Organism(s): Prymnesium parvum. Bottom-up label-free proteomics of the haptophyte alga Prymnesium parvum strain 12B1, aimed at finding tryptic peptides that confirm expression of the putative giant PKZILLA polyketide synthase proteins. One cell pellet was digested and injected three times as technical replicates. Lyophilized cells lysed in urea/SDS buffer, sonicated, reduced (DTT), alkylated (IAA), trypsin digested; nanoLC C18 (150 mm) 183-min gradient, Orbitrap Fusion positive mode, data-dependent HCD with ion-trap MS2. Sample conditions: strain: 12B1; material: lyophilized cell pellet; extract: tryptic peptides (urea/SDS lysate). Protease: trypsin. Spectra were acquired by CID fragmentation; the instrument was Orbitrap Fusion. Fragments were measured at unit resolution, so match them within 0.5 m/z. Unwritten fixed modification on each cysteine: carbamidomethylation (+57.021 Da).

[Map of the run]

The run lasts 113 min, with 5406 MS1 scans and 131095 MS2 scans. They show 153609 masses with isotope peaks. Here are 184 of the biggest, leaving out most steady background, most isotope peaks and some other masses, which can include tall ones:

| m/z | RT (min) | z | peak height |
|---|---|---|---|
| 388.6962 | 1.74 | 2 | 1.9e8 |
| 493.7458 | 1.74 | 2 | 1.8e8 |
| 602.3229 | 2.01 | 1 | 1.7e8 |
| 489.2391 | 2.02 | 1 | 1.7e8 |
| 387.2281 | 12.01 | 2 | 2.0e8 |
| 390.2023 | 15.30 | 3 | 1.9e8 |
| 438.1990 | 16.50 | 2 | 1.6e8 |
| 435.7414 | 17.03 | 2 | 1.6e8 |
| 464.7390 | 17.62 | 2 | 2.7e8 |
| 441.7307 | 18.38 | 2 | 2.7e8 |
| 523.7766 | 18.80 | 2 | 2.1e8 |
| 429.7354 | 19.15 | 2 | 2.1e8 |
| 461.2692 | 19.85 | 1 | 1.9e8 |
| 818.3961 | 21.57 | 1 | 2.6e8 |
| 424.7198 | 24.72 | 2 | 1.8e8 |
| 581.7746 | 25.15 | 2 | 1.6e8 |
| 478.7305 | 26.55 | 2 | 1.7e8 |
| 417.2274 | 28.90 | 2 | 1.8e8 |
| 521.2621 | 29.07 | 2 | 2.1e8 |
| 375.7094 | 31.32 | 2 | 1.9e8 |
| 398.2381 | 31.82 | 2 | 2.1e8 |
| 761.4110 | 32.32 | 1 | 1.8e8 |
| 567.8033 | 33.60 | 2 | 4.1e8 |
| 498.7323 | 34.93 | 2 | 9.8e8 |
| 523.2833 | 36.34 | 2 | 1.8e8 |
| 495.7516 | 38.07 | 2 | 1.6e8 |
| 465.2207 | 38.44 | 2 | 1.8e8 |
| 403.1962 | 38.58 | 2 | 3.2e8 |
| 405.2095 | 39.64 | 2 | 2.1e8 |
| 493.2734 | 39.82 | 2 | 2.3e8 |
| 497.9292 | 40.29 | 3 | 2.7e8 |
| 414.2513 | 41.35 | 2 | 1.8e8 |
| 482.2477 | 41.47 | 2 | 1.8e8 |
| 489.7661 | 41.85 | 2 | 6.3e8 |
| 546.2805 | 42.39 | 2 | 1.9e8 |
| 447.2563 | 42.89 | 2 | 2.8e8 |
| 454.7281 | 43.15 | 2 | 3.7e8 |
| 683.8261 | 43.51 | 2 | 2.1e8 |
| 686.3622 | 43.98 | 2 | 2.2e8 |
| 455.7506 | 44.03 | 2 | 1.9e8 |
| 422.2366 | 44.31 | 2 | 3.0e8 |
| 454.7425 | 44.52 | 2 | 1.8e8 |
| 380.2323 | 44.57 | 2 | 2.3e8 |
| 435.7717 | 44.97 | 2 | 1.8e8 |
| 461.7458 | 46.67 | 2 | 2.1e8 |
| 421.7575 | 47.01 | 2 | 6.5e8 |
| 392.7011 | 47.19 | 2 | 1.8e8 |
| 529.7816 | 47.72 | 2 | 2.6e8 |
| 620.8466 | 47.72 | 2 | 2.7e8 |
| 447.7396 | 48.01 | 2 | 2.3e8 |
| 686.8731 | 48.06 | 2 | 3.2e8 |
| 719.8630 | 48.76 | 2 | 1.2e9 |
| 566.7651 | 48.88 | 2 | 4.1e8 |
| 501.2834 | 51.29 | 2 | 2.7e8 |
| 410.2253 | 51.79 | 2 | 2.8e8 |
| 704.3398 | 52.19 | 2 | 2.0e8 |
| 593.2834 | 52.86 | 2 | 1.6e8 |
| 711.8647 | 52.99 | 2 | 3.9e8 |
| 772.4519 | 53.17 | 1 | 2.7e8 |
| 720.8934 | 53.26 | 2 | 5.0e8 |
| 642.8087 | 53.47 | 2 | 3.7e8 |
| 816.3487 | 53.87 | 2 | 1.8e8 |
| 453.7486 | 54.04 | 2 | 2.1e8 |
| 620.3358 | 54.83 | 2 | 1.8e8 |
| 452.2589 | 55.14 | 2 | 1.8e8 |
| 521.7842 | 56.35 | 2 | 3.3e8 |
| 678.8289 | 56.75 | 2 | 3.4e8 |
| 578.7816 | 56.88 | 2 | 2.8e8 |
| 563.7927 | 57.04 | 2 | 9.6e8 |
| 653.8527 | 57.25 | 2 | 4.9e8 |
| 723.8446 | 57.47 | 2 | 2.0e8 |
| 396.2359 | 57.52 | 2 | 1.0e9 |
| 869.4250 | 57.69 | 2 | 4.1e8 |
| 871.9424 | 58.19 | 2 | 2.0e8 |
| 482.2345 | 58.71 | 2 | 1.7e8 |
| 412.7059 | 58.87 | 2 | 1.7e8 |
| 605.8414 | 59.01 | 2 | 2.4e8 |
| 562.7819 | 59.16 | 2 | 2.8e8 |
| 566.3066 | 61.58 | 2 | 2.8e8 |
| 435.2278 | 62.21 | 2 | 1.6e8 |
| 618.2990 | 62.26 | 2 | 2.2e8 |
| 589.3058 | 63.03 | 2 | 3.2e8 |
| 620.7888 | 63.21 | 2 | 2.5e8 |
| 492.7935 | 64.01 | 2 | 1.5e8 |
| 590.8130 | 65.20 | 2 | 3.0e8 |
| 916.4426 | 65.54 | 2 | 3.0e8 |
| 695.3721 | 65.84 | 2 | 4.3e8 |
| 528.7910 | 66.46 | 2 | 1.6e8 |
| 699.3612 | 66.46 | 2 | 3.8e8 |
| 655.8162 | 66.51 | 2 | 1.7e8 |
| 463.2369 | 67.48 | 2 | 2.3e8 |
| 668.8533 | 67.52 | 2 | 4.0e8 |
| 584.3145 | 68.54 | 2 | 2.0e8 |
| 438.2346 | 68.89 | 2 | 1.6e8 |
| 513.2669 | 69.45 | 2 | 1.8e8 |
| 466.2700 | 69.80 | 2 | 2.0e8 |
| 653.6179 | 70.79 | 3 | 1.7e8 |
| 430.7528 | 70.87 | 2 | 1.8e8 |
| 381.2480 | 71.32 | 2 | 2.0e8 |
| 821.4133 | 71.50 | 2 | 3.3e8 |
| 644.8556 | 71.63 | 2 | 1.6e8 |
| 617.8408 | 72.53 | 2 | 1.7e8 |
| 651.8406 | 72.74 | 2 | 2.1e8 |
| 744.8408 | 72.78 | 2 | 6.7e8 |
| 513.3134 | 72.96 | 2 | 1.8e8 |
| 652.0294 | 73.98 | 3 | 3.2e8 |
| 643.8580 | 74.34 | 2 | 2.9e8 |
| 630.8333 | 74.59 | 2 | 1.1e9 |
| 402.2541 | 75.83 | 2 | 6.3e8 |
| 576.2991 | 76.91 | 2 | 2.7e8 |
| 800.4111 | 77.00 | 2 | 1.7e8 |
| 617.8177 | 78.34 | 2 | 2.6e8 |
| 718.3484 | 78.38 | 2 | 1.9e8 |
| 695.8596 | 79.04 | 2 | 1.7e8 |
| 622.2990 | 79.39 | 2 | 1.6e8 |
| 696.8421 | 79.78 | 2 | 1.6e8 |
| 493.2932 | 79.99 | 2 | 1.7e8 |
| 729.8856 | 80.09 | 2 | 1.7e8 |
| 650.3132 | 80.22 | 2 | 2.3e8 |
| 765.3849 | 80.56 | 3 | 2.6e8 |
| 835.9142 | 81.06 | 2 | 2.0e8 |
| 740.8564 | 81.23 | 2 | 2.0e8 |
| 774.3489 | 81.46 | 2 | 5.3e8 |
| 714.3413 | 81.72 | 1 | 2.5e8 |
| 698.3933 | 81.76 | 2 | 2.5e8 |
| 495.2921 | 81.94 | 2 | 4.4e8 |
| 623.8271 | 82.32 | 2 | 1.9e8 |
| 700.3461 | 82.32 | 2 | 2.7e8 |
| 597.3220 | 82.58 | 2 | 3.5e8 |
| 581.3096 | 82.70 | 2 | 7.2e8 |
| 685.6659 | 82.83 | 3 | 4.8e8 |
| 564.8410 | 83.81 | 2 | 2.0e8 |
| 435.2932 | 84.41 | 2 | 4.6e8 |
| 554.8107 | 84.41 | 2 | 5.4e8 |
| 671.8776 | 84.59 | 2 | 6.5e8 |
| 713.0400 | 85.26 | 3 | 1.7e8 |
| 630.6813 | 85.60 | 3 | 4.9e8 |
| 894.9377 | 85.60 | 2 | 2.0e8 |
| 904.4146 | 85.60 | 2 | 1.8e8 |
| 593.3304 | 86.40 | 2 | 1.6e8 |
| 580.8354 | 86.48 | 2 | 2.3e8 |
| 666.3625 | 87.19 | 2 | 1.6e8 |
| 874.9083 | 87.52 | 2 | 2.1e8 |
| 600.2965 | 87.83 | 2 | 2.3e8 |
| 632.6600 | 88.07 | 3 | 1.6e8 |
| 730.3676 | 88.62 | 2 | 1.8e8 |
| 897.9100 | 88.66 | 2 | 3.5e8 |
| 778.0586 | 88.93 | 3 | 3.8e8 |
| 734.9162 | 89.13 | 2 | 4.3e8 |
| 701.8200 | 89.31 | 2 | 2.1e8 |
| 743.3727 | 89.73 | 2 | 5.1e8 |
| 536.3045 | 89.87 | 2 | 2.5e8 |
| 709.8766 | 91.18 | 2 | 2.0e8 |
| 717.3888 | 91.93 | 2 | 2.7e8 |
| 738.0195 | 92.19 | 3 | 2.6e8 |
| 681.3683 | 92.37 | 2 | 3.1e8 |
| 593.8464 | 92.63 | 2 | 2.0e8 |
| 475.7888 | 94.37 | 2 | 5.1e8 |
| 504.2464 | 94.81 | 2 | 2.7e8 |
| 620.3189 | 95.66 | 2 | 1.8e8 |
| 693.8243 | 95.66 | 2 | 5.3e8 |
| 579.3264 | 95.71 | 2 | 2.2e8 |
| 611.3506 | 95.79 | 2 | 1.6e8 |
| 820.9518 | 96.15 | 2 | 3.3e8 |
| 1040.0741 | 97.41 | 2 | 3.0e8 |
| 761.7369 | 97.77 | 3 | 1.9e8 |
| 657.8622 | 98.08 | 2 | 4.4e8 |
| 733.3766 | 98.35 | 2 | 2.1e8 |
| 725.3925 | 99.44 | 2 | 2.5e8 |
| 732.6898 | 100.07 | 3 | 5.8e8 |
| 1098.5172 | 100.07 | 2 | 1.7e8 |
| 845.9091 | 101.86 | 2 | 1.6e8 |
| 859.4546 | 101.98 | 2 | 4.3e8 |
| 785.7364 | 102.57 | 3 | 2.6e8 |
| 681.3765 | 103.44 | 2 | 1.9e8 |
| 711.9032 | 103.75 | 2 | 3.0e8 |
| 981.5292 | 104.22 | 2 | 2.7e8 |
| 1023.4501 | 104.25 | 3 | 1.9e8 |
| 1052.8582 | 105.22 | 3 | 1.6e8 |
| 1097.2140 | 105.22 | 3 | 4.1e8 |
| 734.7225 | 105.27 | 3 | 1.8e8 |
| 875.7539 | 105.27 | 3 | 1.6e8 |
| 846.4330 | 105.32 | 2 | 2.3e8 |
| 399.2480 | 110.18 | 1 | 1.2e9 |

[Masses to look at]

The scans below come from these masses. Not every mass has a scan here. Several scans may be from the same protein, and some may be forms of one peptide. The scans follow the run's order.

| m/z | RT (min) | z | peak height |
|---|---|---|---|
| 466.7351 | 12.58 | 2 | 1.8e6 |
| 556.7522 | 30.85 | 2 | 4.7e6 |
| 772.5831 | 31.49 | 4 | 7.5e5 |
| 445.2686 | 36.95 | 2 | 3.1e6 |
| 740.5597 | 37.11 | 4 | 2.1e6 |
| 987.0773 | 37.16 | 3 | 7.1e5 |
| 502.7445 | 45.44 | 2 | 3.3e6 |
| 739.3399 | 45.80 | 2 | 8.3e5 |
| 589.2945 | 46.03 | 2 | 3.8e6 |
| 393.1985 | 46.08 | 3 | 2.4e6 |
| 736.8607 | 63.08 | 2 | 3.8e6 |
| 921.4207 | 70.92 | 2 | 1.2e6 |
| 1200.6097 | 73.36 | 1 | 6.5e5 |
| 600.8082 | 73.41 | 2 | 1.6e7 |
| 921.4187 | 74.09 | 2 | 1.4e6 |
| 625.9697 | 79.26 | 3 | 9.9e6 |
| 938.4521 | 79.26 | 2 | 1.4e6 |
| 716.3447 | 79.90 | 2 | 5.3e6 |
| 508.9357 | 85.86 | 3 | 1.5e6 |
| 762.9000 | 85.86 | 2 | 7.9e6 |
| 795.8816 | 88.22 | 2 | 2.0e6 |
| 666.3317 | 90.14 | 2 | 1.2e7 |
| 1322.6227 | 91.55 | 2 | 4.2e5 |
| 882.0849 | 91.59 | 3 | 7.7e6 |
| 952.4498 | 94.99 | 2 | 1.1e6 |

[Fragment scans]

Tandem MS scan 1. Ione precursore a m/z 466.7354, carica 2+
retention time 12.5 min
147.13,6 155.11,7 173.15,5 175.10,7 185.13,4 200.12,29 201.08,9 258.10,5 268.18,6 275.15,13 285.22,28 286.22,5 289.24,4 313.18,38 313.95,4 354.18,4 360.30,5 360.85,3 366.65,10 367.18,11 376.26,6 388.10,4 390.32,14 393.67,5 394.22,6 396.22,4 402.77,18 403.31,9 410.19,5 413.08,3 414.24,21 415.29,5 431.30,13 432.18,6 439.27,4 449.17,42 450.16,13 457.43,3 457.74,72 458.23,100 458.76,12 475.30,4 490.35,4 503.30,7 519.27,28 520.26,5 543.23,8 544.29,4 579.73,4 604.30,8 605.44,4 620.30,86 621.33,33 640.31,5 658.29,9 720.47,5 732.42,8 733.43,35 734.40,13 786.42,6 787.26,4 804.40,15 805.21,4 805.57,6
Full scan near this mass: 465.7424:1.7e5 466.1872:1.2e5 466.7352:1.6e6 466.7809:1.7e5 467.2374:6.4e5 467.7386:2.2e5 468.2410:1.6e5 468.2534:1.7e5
Labelled peaks: 147.13 -> y1 +K, 275.15 -> y2 +Q, 390.32 -> y3 +D, 519.27 -> y4 +E, 620.30 -> y5 +T, 733.43 -> y6 +L, 367.18 -> y6^2, 804.40 -> y7 +A, 402.77 -> y7^2, 200.12 -> b3 +GAA, 313.18 -> b4 +L, 414.24 -> b5 +T, 543.23 -> b6 +E, 658.29 -> b7 +D, 396.22 -> b5-H2O, 640.31 -> b7-H2O, 285.22 -> a4, 458.23 -> precursor-H2O^2, 415.29 -> b5+i, 520.26 -> y4+i, 544.29 -> b6+i, 621.33 -> y5+i, 734.40 -> y6+i, 805.21 -> y7+i
Top hit: GAALTEDQK (0.99)

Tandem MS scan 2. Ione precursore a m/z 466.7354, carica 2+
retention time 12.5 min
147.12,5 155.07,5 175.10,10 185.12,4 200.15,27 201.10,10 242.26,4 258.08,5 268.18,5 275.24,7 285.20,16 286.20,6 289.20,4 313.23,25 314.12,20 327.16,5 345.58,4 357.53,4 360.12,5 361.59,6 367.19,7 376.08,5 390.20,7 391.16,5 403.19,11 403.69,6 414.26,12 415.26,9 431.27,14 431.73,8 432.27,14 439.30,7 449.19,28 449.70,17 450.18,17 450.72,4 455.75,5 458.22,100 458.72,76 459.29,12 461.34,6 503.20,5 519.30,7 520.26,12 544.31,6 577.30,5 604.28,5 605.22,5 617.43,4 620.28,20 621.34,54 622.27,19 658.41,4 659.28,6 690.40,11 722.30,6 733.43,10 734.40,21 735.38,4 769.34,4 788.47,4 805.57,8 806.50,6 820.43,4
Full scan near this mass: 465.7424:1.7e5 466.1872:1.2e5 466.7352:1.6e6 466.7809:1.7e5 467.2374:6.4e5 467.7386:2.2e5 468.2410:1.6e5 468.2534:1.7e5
The same precursor as scan 1 and at about the same time. Recurring here: that scan's b7, y1, y2, y3, y4, y5, y6 and y6^2.
Labelled peaks: 147.12 -> y1 +K, 275.24 -> y2 +Q, 390.20 -> y3 +D, 519.30 -> y4 +E, 620.28 -> y5 +T, 733.43 -> y6 +L, 367.19 -> y6^2, 200.15 -> b3 +GAA, 313.23 -> b4 +L, 414.26 -> b5 +T, 658.41 -> b7 +ED, 769.34 -> b8-NH3, 285.20 -> a4, 458.22 -> precursor-H2O^2, 458.72 -> precursor-NH3^2
Top hit: GAALTEDQK (0.99)

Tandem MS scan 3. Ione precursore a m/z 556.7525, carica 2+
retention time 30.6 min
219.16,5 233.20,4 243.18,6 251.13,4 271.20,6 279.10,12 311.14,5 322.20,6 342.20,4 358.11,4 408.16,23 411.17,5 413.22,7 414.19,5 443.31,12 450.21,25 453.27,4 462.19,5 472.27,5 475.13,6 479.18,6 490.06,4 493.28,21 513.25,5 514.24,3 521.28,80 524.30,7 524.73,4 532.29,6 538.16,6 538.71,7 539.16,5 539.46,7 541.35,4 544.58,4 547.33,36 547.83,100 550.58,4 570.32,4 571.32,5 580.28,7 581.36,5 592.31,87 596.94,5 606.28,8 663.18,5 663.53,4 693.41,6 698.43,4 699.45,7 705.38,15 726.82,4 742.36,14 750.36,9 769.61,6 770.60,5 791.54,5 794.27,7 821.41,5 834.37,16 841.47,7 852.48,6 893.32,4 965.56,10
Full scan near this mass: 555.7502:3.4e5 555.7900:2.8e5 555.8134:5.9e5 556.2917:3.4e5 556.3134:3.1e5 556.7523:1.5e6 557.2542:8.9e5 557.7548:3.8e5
Labelled peaks: 322.20 -> y2 +M(+15.99)R, 450.21 -> y3 +Q, 521.28 -> y4 +A, 592.31 -> y5 +A, 705.38 -> y6 +I, 834.37 -> y7 +E, 279.10 -> b2 +YD, 408.16 -> b3 +E, 251.13 -> a2, 493.28 -> a4, 547.83 -> precursor-H2O^2
Top hit: YDEIAAQM(+15.99)R (0.99)

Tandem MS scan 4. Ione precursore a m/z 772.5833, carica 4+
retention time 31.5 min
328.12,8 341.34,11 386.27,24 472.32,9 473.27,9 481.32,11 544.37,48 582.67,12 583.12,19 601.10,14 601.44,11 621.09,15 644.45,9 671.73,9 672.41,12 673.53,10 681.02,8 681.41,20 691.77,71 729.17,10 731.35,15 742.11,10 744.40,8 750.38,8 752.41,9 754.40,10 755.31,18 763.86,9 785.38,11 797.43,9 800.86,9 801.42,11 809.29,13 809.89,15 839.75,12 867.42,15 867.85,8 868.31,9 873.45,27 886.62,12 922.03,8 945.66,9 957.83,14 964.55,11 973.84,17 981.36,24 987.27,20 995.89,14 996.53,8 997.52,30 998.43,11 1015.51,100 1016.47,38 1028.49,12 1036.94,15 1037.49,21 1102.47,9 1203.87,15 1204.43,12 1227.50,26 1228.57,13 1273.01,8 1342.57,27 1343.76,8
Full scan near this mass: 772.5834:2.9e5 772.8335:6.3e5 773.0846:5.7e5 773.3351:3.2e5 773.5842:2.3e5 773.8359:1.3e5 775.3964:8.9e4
Labelled peaks: 386.27 -> y4, 544.37 -> y6 +GT, 681.41 -> y7 +H, 867.42 -> y9 +AD, 996.53 -> y10 +E, 1228.57 -> y12 +MT, 809.29 -> y16^2, 1036.94 -> y20^2, 691.77 -> y20^3, 785.38 -> b9, 1015.51 -> b11 +TE, 1227.50 -> b13 +PD, 995.89 -> b20^2, 867.85 -> b26^3, 997.52 -> b11-H2O, 582.67 -> y17^3 or b17^3, 671.73 -> b14^2 or y14^2, 873.45 -> y17^2 or b17^2, 1273.01 -> y25^2 or b25^2, 1342.57 -> y14 or b14, 1016.47 -> b11+i
Top hit: KGSAEAGPSTEPDDKCDGGMTEADHGTPAAK (0.99)

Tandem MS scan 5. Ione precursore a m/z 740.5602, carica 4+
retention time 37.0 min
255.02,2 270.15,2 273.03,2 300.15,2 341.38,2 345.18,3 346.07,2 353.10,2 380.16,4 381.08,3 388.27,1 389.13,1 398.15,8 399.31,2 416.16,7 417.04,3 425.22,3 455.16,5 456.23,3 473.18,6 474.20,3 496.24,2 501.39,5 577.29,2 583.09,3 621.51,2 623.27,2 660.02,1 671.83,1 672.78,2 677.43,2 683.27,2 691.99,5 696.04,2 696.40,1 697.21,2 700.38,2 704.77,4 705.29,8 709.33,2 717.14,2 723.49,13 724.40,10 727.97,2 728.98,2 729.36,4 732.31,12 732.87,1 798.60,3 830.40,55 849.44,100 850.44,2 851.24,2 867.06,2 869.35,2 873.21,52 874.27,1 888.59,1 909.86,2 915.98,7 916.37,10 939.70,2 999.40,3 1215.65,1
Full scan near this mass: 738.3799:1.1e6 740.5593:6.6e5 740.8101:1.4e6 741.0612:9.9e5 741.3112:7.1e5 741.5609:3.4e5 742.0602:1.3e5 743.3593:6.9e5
Labelled peaks: 729.36 -> y15^2, 873.21 -> y17^2 +KC, 345.18 -> b4, 416.16 -> b5 +A, 473.18 -> b6 +G, 398.15 -> b5-H2O, 455.16 -> b6-H2O, 399.31 -> b5-H2O+i, 417.04 -> b5+i, 474.20 -> b6+i
Top hit: GSAEAGPSTEPDDKCDGGMTEADHGTPAAK (0.90)

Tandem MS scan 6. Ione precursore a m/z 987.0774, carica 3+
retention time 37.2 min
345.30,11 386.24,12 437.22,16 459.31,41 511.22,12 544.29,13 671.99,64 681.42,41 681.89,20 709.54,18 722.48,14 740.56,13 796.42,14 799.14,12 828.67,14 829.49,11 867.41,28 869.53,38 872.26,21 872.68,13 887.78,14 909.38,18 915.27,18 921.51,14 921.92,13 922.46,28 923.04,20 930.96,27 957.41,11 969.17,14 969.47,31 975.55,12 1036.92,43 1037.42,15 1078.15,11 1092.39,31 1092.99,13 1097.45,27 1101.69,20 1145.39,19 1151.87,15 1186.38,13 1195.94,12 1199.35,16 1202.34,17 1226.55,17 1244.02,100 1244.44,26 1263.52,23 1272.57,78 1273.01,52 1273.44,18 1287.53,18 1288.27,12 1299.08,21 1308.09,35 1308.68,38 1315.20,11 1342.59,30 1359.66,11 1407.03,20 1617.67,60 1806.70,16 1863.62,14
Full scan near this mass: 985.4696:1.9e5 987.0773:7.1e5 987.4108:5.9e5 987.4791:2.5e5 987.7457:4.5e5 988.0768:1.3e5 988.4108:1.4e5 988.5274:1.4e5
Against scan 4, the neutral mass is about 128.09 Da lighter. Shared peaks include scan 4's y4, y6, y7, y9 and y20^2.
Labelled peaks: 386.24 -> y4, 544.29 -> y6 +GT, 681.42 -> y7 +H, 796.42 -> y8 +D, 867.41 -> y9 +A, 1097.45 -> y11 +TE, 930.96 -> y18^2, 1036.92 -> y20^2 +PD, 1101.69 -> y21^2 +E, 1151.87 -> y22^2 +T, 1195.94 -> y23^2 +S, 1244.02 -> y24^2 +P, 1272.57 -> y25^2 +G, 1308.09 -> y26^2 +A, 872.68 -> y26^3, 1287.53 -> b26^2, 1407.03 -> b29^2 +PAA, 921.92 -> y18-H2O^2, 1263.52 -> y25-H2O^2, 1299.08 -> y26-H2O^2, 923.04 -> b19-H2O^2, 671.99 -> b14^2 or y14^2, 1342.59 -> y14 or b14, 1617.67 -> y16 or b16
Top hit: GSAEAGPSTEPDDKCDGGMTEADHGTPAAK (0.99)

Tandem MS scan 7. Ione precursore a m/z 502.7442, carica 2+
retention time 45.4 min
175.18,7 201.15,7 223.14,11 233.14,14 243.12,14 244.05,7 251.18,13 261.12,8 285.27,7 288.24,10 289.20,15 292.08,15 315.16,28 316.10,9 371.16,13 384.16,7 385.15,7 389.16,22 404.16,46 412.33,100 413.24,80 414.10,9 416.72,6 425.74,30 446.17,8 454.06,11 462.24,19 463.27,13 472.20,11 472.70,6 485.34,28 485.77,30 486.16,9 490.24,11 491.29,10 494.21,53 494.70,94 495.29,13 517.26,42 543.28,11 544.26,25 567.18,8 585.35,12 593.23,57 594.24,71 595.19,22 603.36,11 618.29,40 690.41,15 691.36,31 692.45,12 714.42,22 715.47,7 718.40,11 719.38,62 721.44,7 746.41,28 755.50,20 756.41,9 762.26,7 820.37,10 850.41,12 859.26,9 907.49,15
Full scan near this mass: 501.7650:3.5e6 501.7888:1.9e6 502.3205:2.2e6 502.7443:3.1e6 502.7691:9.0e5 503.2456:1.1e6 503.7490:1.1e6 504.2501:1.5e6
Labelled peaks: 412.33 -> y4, 543.28 -> y5 +M, 690.41 -> y6 +F, 462.24 -> b5, 593.23 -> b6 +M, 201.15 -> y2-NH3, 315.16 -> b4 or y3, 494.21 -> precursor-H2O^2, 494.70 -> precursor-NH3^2
Top hit: GGAEFMPPAK (0.99)

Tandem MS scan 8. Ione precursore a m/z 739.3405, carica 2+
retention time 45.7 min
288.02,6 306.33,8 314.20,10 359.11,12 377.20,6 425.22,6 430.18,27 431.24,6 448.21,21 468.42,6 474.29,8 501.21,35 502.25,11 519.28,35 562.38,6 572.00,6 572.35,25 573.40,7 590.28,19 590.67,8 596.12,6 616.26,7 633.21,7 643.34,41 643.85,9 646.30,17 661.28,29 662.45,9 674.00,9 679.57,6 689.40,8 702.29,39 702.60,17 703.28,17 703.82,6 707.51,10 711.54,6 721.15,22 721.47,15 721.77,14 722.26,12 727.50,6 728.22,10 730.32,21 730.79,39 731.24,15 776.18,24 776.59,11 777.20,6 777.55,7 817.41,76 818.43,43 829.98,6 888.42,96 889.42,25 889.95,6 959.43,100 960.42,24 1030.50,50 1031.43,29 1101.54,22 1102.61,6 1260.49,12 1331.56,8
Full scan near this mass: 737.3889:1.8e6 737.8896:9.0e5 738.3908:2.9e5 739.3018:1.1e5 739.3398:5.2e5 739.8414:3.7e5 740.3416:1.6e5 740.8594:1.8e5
Labelled peaks: 702.29 -> y6, 817.41 -> y7 +D, 888.42 -> y8 +A, 959.43 -> y9 +A, 1030.50 -> y10 +A, 1101.54 -> y11 +A, 377.20 -> b4, 448.21 -> b5 +A, 519.28 -> b6 +A, 590.28 -> b7 +A, 661.28 -> b8 +A, 1260.49 -> b13, 1331.56 -> b14 +A, 288.02 -> b3-H2O, 359.11 -> b4-H2O, 430.18 -> b5-H2O, 501.21 -> b6-H2O, 572.35 -> b7-H2O, 643.34 -> b8-H2O, 562.38 -> a7, 730.79 -> precursor-H2O^2, 502.25 -> b6-H2O+i, 573.40 -> b7-H2O+i, 662.45 -> b8+i, 818.43 -> y7+i, 889.42 -> y8+i, 960.42 -> y9+i, 1031.43 -> y10+i, 1102.61 -> y11+i
Top hit: FGTAAAAADPEEEAK (0.99)

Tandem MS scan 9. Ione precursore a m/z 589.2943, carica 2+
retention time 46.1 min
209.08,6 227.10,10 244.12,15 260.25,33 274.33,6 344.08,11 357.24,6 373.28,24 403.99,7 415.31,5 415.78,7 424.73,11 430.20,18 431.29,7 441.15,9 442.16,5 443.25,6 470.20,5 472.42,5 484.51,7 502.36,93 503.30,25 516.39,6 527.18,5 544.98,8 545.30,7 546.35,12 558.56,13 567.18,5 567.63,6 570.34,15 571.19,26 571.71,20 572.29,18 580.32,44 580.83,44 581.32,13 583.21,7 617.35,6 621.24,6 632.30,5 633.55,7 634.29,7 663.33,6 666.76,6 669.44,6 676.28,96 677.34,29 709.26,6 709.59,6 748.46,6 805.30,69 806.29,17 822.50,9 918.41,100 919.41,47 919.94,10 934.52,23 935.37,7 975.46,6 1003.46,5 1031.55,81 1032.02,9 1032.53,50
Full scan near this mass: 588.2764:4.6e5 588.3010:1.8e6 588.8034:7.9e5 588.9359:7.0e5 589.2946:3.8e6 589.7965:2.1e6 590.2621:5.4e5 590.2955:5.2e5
Labelled peaks: 260.25 -> y2 +LK, 373.28 -> y3 +I, 502.36 -> y4 +E, 617.35 -> y5 +D, 748.46 -> y6 +M, 934.52 -> y8 +GE, 244.12 -> b2 +SR, 430.20 -> b4 +GE, 676.28 -> b6 +MD, 805.30 -> b7 +E, 918.41 -> b8 +I, 1031.55 -> b9 +L, 227.10 -> b2-NH3, 1003.46 -> a9, 580.32 -> precursor-H2O^2, 431.29 -> b4+i, 503.30 -> y4+i, 677.34 -> b6+i, 806.29 -> b7+i, 919.41 -> b8+i, 935.37 -> y8+i
Top hit: SRGEMDEILK (0.99)

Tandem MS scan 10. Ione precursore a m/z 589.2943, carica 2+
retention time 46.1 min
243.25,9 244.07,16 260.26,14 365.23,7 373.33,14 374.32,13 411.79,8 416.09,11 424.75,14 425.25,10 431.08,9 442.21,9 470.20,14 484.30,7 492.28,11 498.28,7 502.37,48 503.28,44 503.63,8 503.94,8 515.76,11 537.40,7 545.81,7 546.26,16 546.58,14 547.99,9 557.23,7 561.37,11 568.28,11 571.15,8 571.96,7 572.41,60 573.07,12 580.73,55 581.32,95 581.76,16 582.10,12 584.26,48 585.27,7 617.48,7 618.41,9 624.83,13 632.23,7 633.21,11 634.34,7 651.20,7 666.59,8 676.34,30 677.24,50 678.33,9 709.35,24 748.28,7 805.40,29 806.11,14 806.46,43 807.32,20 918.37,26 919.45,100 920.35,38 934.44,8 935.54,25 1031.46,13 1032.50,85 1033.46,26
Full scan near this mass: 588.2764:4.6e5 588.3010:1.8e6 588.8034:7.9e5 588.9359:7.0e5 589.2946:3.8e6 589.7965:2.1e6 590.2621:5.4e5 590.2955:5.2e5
Same precursor as scan 9 and at about the same time. Recurring here: that scan's b7, b8, b9, y2, y3, y4, y5 and y8.
Labelled peaks: 260.26 -> y2 +LK, 373.33 -> y3 +I, 502.37 -> y4 +E, 617.48 -> y5 +D, 934.44 -> y8 +GEM, 545.81 -> y9^2 +R, 244.07 -> b2 +SR, 561.37 -> b5 +GEM, 676.34 -> b6 +D, 805.40 -> b7 +E, 918.37 -> b8 +I, 1031.46 -> b9 +L, 243.25 -> y2-NH3, 484.30 -> y4-H2O, 580.73 -> precursor-H2O^2
Top hit: SRGEMDEILK (0.99)

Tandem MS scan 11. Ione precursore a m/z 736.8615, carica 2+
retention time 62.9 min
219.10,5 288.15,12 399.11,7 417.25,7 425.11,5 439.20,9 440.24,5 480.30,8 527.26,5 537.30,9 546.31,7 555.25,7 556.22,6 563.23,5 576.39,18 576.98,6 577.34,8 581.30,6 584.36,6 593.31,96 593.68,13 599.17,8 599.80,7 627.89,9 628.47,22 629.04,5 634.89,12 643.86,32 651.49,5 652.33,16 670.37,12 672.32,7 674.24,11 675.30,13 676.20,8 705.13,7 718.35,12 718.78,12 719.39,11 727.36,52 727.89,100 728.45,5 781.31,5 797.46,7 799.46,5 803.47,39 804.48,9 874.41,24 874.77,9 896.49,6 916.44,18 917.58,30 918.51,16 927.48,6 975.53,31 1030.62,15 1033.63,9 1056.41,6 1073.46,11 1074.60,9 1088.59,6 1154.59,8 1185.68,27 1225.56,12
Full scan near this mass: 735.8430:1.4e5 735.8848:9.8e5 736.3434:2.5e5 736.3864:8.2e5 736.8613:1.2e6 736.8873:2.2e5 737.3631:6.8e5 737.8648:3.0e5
Labelled peaks: 417.25 -> y3 +ELR, 546.31 -> y4 +E, 674.24 -> y5 +Q, 803.47 -> y6 +E, 874.41 -> y7 +A, 975.53 -> y8 +T, 1088.59 -> y9 +L, 1185.68 -> y10 +P, 593.31 -> y10^2, 643.86 -> y11^2 +T, 670.37 -> b7, 799.46 -> b8 +E, 927.48 -> b9 +Q, 1056.41 -> b10 +E, 584.36 -> y10-H2O^2, 634.89 -> y11-H2O^2, 480.30 -> b5-H2O, 581.30 -> b6-H2O, 652.33 -> b7-H2O, 781.31 -> b8-H2O, 288.15 -> b3 or y2, 727.89 -> precursor-H2O^2, 804.48 -> y6+i
Top hit: GETPLTAEQEELR (0.99)

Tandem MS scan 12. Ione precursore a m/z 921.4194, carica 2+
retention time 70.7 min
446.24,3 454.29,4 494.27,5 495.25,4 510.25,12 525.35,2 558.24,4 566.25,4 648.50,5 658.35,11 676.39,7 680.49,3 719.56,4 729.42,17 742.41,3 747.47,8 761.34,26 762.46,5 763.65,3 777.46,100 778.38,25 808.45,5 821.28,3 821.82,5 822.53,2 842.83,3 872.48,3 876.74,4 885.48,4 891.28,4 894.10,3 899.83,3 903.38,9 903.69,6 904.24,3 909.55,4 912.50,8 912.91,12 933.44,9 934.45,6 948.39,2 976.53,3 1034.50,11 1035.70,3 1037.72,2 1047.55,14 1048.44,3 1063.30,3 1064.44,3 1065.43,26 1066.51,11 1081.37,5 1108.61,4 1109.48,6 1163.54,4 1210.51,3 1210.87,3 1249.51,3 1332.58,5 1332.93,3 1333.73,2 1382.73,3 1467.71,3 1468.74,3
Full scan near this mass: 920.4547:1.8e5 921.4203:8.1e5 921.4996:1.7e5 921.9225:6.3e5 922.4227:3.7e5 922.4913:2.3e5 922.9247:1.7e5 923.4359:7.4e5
Labelled peaks: 510.25 -> y4, 777.46 -> y7 +PAV, 933.44 -> y9 +GV, 1034.50 -> y10 +T, 1163.54 -> y11 +E, 808.45 -> b7, 1065.43 -> b10 +TGV, 1332.58 -> b13 +PAV, 891.28 -> b8-H2O, 948.39 -> b9-H2O, 1047.55 -> b10-H2O, 912.50 -> precursor-H2O^2, 778.38 -> y7+i, 934.45 -> y9+i, 1048.44 -> b10-H2O+i, 1066.51 -> b10+i
Top hit: LMSESMETGVPAVSM(+15.99)TR (0.90)

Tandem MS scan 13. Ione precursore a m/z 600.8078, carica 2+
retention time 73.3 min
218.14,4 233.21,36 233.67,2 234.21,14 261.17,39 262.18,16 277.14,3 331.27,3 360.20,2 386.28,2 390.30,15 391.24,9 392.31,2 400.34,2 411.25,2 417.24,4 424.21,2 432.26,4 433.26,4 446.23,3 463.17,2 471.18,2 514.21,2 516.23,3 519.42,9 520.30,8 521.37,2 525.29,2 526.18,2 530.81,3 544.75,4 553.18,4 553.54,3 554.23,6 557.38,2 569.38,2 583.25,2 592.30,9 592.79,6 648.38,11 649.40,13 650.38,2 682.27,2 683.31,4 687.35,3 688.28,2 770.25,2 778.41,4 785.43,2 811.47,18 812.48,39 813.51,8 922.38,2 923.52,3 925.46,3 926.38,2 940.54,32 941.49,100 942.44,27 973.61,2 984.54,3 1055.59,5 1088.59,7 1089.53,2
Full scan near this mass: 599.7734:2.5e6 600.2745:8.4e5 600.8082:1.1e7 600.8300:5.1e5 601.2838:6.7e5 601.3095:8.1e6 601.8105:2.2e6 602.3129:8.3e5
Labelled peaks: 218.14 -> y2 +AK, 331.27 -> y3 +L, 432.26 -> y4 +T, 519.42 -> y5 +S, 648.38 -> y6 +E, 811.47 -> y7 +Y, 940.54 -> y8 +E, 261.17 -> b2 +LF, 390.30 -> b3 +E, 553.18 -> b4 +Y, 682.27 -> b5 +E, 923.52 -> y8-NH3, 233.21 -> a2, 525.29 -> a4
Top hit: LFEYESTLAK (0.99)

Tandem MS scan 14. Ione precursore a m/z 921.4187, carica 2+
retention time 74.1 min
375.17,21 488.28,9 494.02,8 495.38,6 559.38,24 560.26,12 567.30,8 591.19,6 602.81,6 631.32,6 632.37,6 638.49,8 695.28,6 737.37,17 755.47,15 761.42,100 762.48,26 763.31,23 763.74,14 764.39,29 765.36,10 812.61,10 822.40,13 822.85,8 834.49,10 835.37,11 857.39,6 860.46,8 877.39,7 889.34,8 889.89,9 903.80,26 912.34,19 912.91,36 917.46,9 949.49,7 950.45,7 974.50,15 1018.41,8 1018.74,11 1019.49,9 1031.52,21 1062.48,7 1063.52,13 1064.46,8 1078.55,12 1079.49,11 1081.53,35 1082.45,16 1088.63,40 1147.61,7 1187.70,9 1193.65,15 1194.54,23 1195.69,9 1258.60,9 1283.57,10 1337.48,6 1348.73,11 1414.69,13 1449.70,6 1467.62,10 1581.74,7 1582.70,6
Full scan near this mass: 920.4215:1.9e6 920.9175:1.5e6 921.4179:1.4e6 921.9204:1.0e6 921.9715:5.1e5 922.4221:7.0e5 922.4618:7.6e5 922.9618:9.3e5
Labelled peaks: 494.02 -> y4, 761.42 -> y7 +PAV, 860.46 -> y8 +V, 917.46 -> y9 +G, 1018.74 -> y10 +T, 1147.61 -> y11 +E, 695.28 -> b6, 1081.53 -> b10, 1348.73 -> b13 +PAV, 1063.52 -> b10-H2O, 912.34 -> precursor-H2O^2, 762.48 -> y7+i, 1064.46 -> b10-H2O+i, 1082.45 -> b10+i
Top hit: LMSESM(+15.99)ETGVPAVSMTR (0.45) or LM(+15.99)SESMETGVPAVSMTR (0.45)
Positional isomers that this scan does not fully resolve.

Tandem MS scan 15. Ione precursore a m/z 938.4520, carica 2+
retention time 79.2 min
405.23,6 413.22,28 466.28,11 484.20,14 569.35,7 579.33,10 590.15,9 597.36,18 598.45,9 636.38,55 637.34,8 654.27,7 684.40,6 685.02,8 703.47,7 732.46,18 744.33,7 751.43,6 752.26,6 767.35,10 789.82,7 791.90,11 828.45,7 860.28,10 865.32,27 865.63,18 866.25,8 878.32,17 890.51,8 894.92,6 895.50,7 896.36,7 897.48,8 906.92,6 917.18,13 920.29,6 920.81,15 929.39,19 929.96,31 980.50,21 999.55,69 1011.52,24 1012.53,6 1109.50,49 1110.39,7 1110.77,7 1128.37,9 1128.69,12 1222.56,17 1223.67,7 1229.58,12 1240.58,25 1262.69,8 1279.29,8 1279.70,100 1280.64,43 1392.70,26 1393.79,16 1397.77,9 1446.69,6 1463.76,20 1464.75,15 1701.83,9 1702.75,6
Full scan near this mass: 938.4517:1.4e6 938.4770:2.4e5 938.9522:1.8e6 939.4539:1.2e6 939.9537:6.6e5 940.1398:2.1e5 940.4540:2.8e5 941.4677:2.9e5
Labelled peaks: 636.38 -> y5, 751.43 -> y6 +D, 865.32 -> y7 +N, 980.50 -> y8 +D, 1109.50 -> y9 +E, 1222.56 -> y10 +I, 1279.70 -> y11 +G, 1392.70 -> y12 +I, 1463.76 -> y13 +A, 732.46 -> y13^2, 789.82 -> y14^2 +D, 413.22 -> b4, 484.20 -> b5 +A, 597.36 -> b6 +I, 654.27 -> b7 +G, 767.35 -> b8 +I, 896.36 -> b9 +E, 1011.52 -> b10 +D, 1240.58 -> b12 +ND, 1701.83 -> b16, 1262.69 -> y11-NH3, 1446.69 -> y13-NH3, 466.28 -> b5-H2O, 569.35 -> a6, 579.33 -> y4 or b6-H2O, 929.39 -> precursor-H2O^2, 598.45 -> b6+i, 1012.53 -> b10+i, 1110.39 -> y9+i, 1280.64 -> y11+i, 1393.79 -> y12+i, 1464.75 -> y13+i, 1702.75 -> b16+i
Top hit: PSLDAIGIEDNDGFKER (0.99)

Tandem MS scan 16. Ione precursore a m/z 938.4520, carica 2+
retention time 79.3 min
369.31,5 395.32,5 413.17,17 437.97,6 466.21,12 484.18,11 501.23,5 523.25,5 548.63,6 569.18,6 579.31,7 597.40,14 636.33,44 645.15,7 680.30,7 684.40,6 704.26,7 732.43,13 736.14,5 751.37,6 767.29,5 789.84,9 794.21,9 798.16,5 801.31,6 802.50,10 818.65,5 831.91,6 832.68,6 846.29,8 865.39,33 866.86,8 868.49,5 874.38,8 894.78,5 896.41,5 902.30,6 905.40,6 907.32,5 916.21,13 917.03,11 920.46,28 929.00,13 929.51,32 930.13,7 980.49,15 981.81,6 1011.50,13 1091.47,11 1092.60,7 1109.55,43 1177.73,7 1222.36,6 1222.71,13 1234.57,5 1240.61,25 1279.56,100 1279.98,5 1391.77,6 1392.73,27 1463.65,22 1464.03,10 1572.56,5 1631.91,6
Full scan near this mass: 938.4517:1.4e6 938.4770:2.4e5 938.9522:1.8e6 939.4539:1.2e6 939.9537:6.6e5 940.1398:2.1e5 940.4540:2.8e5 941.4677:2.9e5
The same precursor as scan 15 and at about the same time. The peaks in common include scan 15's y7, y8, y9, y11, y12, y13, y13^2 and y14^2.
Labelled peaks: 636.33 -> y5, 751.37 -> y6 +D, 865.39 -> y7 +N, 980.49 -> y8 +D, 1109.55 -> y9 +E, 1279.56 -> y11 +GI, 1392.73 -> y12 +I, 1463.65 -> y13 +A, 732.43 -> y13^2, 789.84 -> y14^2 +D, 846.29 -> y15^2 +L, 413.17 -> b4, 484.18 -> b5 +A, 597.40 -> b6 +I, 896.41 -> b9 +GIE, 1011.50 -> b10 +D, 1240.61 -> b12 +ND, 1091.47 -> y9-H2O, 395.32 -> b4-H2O, 466.21 -> b5-H2O, 868.49 -> a9, 1222.71 -> y10 or b12-H2O, 929.51 -> precursor-H2O^2, 1092.60 -> y9-H2O+i
Top hit: PSLDAIGIEDNDGFKER (0.99)

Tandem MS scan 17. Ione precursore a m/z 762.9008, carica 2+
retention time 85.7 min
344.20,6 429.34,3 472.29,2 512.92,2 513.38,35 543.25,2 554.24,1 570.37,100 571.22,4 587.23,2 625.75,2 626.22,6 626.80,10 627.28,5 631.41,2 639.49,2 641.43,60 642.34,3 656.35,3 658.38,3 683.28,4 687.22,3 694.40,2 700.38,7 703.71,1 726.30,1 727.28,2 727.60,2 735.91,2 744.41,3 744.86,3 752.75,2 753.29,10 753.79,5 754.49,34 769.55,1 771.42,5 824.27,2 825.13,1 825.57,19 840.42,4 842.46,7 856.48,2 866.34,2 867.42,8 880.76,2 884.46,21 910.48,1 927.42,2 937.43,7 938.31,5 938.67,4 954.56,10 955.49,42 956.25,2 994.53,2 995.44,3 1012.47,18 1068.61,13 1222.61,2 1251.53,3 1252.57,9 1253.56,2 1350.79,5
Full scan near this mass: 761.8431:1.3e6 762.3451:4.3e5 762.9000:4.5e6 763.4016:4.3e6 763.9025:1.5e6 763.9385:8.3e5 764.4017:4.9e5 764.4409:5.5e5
Labelled peaks: 513.38 -> y4, 570.37 -> y5 +G, 641.43 -> y6 +A, 754.49 -> y7 +L, 825.57 -> y8 +A, 954.56 -> y9 +E, 1068.61 -> y10 +N, 344.20 -> b3 +IDD, 700.38 -> b6 +INE, 771.42 -> b7 +A, 884.46 -> b8 +L, 955.49 -> b9 +A, 1012.47 -> b10 +G, 1350.79 -> b13 +PLQ, 554.24 -> b5-NH3, 683.28 -> b6-NH3, 753.29 -> b7-H2O, 867.42 -> b8-NH3, 994.53 -> b10-H2O, 995.44 -> b10-NH3, 429.34 -> a4, 927.42 -> a9, 642.34 -> y6+i
Top hit: IDDINEALAGPLQR (0.99)

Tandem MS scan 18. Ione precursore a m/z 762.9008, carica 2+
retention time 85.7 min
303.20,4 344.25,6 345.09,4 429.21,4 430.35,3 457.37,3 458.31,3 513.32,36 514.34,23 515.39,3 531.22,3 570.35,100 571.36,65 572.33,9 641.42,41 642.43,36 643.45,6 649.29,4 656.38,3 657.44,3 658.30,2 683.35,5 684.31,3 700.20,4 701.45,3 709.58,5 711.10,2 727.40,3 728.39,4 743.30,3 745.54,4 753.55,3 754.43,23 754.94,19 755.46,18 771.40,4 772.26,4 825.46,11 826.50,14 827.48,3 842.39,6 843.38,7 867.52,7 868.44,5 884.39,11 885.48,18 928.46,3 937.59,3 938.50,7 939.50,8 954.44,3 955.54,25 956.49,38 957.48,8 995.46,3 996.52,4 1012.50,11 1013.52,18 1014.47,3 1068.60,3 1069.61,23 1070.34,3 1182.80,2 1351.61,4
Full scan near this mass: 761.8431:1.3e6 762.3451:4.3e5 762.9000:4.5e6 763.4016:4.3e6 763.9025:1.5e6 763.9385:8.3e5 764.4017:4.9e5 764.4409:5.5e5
Same precursor as scan 17 and at about the same time. Recurring here: that scan's b9, b10, y4, y5, y6, y7, y8 and y10.
Labelled peaks: 303.20 -> y2 +QR, 513.32 -> y4 +PL, 570.35 -> y5 +G, 641.42 -> y6 +A, 754.43 -> y7 +L, 825.46 -> y8 +A, 1068.60 -> y10 +NE, 344.25 -> b3 +IDD, 457.37 -> b4 +I, 700.20 -> b6 +NE, 771.40 -> b7 +A, 884.39 -> b8 +L, 955.54 -> b9 +A, 1012.50 -> b10 +G, 683.35 -> b6-NH3, 938.50 -> b9-NH3, 995.46 -> b10-NH3, 429.21 -> a4
Top hit: IDDINEALAGPLQR (0.99)

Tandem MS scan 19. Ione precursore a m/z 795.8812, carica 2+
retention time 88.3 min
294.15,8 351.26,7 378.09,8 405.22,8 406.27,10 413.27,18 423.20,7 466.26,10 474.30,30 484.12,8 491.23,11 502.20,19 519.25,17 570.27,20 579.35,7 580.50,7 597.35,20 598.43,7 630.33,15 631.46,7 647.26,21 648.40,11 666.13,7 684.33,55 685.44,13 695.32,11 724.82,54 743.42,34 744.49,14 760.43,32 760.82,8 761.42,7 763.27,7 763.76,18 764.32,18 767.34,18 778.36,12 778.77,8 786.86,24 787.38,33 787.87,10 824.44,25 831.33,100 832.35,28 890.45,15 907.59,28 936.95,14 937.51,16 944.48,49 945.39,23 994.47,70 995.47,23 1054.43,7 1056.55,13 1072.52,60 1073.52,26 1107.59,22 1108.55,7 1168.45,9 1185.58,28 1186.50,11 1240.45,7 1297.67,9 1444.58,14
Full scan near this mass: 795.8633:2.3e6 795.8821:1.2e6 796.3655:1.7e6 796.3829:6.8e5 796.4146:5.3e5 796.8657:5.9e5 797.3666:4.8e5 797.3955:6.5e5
Compared with scan 15, the neutral mass is about 285.14 Da lighter. The peaks in common include scan 15's b4, b5, b6, b8 and b12. Shifted by that mass: that scan's y5 to 351.26 (y3 here), y8 to 695.32 (y6 here), y9 to 824.44 (y7 here), y10 to 937.51 (y8 here), y11 to 994.47 (y9 here).
Labelled peaks: 294.15 -> y2 +FK, 351.26 -> y3 +G, 695.32 -> y6 +DND, 824.44 -> y7 +E, 937.51 -> y8 +I, 994.47 -> y9 +G, 1107.59 -> y10 +I, 647.26 -> y12^2 +DA, 413.27 -> b4, 484.12 -> b5 +A, 597.35 -> b6 +I, 767.34 -> b8 +GI, 1240.45 -> b12, 1297.67 -> b13 +G, 1444.58 -> b14 +F, 579.35 -> b6-H2O, 466.26 -> y4 or b5-H2O, 787.38 -> precursor-H2O^2, 598.43 -> b6+i, 995.47 -> y9+i
Top hit: PSLDAIGIEDNDGFK (0.99)

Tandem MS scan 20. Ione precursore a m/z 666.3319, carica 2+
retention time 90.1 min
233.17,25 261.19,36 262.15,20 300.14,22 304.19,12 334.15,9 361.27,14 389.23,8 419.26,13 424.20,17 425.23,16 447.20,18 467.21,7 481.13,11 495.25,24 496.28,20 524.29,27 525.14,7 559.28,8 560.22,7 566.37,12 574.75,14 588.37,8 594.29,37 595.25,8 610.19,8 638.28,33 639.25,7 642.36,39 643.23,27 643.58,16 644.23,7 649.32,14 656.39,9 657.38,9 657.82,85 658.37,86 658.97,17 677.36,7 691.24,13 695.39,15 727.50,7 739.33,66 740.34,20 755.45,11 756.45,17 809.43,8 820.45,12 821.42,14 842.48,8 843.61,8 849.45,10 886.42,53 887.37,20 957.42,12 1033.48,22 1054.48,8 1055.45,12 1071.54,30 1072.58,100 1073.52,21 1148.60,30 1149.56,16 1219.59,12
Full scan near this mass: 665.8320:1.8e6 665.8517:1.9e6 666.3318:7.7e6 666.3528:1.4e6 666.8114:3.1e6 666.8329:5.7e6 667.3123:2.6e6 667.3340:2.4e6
Labelled peaks: 424.20 -> y3 +YNK, 495.25 -> y4 +A, 642.36 -> y5 +F, 755.45 -> y6 +I, 842.48 -> y7 +S, 1071.54 -> y9 +DN, 559.28 -> b5-H2O, 820.45 -> b7-NH3, 233.17 -> a2, 809.43 -> a7, 261.19 -> y2 or b2, 1054.48 -> b9-NH3 or y9-NH3, 657.82 -> precursor-H2O^2
Top hit: IFDNSIFAYNK (0.99)

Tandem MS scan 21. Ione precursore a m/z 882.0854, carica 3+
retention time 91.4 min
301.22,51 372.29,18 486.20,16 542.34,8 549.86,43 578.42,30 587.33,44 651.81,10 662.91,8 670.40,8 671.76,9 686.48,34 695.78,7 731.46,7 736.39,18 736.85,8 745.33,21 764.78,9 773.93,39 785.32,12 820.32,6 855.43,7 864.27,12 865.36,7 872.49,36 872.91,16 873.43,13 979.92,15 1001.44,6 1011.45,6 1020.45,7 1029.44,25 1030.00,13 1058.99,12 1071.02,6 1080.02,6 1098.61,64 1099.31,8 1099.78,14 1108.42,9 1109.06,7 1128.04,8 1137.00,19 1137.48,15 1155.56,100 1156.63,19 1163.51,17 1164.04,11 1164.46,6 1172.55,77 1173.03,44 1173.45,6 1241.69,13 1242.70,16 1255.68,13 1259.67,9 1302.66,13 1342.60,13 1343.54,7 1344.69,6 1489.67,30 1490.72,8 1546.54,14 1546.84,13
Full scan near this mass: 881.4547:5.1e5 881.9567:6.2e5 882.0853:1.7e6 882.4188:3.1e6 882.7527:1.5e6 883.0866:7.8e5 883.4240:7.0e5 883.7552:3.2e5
Labelled peaks: 301.22 -> y3 +PGK, 372.29 -> y4 +A, 486.20 -> y5 +N, 587.33 -> y6 +T, 686.48 -> y7 +V, 872.49 -> y8 +W, 1001.44 -> y9 +E, 1098.61 -> y10 +P, 549.86 -> y10^2, 1155.56 -> y11 +G, 578.42 -> y11^2, 1302.66 -> y12 +F, 651.81 -> y12^2, 1108.42 -> y20^2, 542.34 -> b6, 670.40 -> b7 +K, 785.32 -> b8 +D, 1011.45 -> b10 +PE, 1255.68 -> b12 +ED, 1342.60 -> b13 +S, 671.76 -> b13^2, 1489.67 -> b14 +F, 745.33 -> b14^2, 1546.84 -> b15 +G, 773.93 -> b15^2, 979.92 -> b18^2 +PEW, 1029.44 -> b19^2 +V, 1080.02 -> b20^2 +T, 1137.00 -> b21^2 +N, 1172.55 -> b22^2 +A, 855.43 -> y8-NH3, 872.91 -> y16-H2O^2, 662.91 -> b13-H2O^2, 736.39 -> b14-H2O^2, 764.78 -> b15-H2O^2, 1020.45 -> b19-H2O^2, 1071.02 -> b20-H2O^2, 1128.04 -> b21-H2O^2, 1163.51 -> b22-H2O^2, 1156.63 -> y11+i, 1343.54 -> b13+i, 1490.72 -> b14+i
Top hit: SGNGLLKDPEEDSFGPEWVTNAPGK (0.99)

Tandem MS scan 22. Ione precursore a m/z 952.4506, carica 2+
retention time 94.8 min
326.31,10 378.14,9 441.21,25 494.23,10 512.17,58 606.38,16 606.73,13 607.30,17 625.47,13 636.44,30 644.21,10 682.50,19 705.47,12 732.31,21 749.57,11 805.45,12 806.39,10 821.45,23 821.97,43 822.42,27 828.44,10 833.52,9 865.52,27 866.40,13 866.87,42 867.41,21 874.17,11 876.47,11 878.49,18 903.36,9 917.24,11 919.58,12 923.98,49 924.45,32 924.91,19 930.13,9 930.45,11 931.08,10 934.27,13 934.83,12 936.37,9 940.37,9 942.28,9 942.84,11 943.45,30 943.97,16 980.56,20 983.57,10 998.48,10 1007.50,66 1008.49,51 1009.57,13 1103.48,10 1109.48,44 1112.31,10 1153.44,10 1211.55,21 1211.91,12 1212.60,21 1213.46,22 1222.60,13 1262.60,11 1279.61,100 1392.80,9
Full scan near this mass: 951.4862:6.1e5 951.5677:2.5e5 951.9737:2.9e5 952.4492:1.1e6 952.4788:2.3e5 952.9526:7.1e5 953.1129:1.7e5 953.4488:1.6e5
Relative to scan 15, this peptide measures about 28.00 Da heavier. Shared peaks include that scan's y5, y7, y8, y9, y10, y11 and y12. Shifted by that mass: scan 15's b4 to 441.21, b5 to 512.17, b6 to 625.47, b7 to 682.50, b9 to 924.45.
Labelled peaks: 636.44 -> y5, 865.52 -> y7 +ND, 980.56 -> y8 +D, 1109.48 -> y9 +E, 1222.60 -> y10 +I, 1279.61 -> y11 +G, 1392.80 -> y12 +I, 326.31 -> b3 +(+27.99)-PSL, 441.21 -> b4 +D, 512.17 -> b5 +A, 625.47 -> b6 +I, 682.50 -> b7 +G, 924.45 -> b9 +IE, 1153.44 -> b11 +DN, 1262.60 -> y11-NH3, 494.23 -> b5-H2O, 607.30 -> b6-H2O, 943.45 -> precursor-H2O^2, 866.40 -> y7+i
Top hit: (+27.99)-PSLDAIGIEDNDGFKER (0.75) or PS(+27.99)LDAIGIEDNDGFKER (0.05)
Positional isomers that this scan does not fully resolve.

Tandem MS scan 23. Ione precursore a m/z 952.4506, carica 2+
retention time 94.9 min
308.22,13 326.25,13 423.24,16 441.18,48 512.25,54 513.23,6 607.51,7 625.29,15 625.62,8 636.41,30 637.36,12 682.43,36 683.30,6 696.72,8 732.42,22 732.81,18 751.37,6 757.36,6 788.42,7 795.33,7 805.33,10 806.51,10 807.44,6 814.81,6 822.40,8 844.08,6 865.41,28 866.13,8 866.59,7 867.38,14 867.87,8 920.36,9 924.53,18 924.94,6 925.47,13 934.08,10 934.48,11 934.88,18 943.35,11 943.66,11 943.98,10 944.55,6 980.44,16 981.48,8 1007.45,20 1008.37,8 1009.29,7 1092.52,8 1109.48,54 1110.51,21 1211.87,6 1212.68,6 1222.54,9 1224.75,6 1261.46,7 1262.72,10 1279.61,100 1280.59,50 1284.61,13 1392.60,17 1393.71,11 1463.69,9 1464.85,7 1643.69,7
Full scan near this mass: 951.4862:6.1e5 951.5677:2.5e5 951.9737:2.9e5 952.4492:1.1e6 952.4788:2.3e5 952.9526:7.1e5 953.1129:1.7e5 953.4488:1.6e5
Compared with scan 15, this peptide measures about 28.00 Da heavier. Recurring here: scan 15's y7, y8, y9, y10, y11, y12, y13 and y13^2. Moved by the same mass: scan 15's b4 to 441.18, b5 to 512.25, b6 to 625.29, b7 to 682.43, b8 to 795.33.
Labelled peaks: 636.41 -> y5, 751.37 -> y6 +D, 865.41 -> y7 +N, 980.44 -> y8 +D, 1109.48 -> y9 +E, 1222.54 -> y10 +I, 1279.61 -> y11 +G, 1392.60 -> y12 +I, 696.72 -> y12^2, 1463.69 -> y13 +A, 732.42 -> y13^2, 326.25 -> b3 +(+27.99)-PSL, 441.18 -> b4 +D, 512.25 -> b5 +A, 625.29 -> b6 +I, 682.43 -> b7 +G, 795.33 -> b8 +I, 924.53 -> b9 +E, 1092.52 -> y9-NH3, 1261.46 -> y11-H2O, 308.22 -> b3-H2O, 423.24 -> b4-H2O, 943.66 -> precursor-H2O^2, 513.23 -> b5+i, 637.36 -> y5+i, 683.30 -> b7+i, 981.48 -> y8+i, 1110.51 -> y9+i, 1280.59 -> y11+i, 1393.71 -> y12+i, 1464.85 -> y13+i
Top hit: (+27.99)-PSLDAIGIEDNDGFKER (0.85)

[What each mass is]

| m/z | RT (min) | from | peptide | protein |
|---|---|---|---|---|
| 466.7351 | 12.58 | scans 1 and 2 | GAALTEDQK | SAP domain-containing protein (A0AB34J8Q9) |
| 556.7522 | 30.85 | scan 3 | YDEIAAQM(+15.99)R | AAA domain-containing protein (A0AB34JVR8) |
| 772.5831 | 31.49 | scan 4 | KGSAEAGPSTEPDDKCDGGMTEADHGTPAAK | AAA domain-containing protein (A0AB34JVR8) |
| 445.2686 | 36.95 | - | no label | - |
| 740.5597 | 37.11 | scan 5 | GSAEAGPSTEPDDKCDGGMTEADHGTPAAK | AAA domain-containing protein (A0AB34JVR8) |
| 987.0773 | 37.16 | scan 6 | GSAEAGPSTEPDDKCDGGMTEADHGTPAAK | AAA domain-containing protein (A0AB34JVR8) |
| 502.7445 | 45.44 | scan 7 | GGAEFMPPAK | AAA domain-containing protein (A0AB34JVR8) |
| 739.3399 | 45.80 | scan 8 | FGTAAAAADPEEEAK | SAP domain-containing protein (A0AB34J8Q9) |
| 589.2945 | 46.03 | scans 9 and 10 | SRGEMDEILK | AAA domain-containing protein (A0AB34JVR8) |
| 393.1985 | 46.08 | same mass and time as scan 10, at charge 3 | SRGEMDEILK | AAA domain-containing protein (A0AB34JVR8) |
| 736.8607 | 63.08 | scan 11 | GETPLTAEQEELR | SAP domain-containing protein (A0AB34J8Q9) |
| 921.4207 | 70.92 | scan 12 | LMSESMETGVPAVSM(+15.99)TR | AAA domain-containing protein (A0AB34JVR8) |
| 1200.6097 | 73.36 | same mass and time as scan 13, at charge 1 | LFEYESTLAK | AAA domain-containing protein (A0AB34JVR8) |
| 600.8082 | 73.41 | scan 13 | LFEYESTLAK | AAA domain-containing protein (A0AB34JVR8) |
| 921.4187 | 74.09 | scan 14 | LMSESM(+15.99)ETGVPAVSMTR (site uncertain) | AAA domain-containing protein (A0AB34JVR8) |
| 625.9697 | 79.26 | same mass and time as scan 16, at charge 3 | PSLDAIGIEDNDGFKER | AAA domain-containing protein (A0AB34JVR8) |
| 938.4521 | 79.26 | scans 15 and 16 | PSLDAIGIEDNDGFKER | AAA domain-containing protein (A0AB34JVR8) |
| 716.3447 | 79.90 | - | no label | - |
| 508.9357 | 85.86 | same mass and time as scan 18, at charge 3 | IDDINEALAGPLQR | AAA domain-containing protein (A0AB34JVR8) |
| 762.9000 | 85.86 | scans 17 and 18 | IDDINEALAGPLQR | AAA domain-containing protein (A0AB34JVR8) |
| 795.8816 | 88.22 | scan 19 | PSLDAIGIEDNDGFK | AAA domain-containing protein (A0AB34JVR8) |
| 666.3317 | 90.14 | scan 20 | IFDNSIFAYNK | AAA domain-containing protein (A0AB34JVR8) |
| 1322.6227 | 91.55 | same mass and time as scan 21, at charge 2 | SGNGLLKDPEEDSFGPEWVTNAPGK | AAA domain-containing protein (A0AB34JVR8) |
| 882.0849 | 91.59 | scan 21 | SGNGLLKDPEEDSFGPEWVTNAPGK | AAA domain-containing protein (A0AB34JVR8) |
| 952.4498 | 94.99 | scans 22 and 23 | (+27.99)-PSLDAIGIEDNDGFKER | AAA domain-containing protein (A0AB34JVR8) |

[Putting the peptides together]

- Scans 1, 2, 8 and 11: 3 peptides of SAP domain-containing protein (AB1Y20_002707, A0AB34J8Q9). These scans cover residues 124-132, 154-166 and 173-187 of its 205 residues.
- Scans 3, 4, 5, 6, 7, 9, 10, 12, 13, 14, 15, 16, 17, 18, 19, 20, 21 and 23: 12 peptides of AAA domain-containing protein (AB1Y20_020639, A0AB34JVR8). These scans cover residues 2-27, 148-182, 204-223, 342-397 and 445-461 of its 511 residues. Scan 22 may belong here too.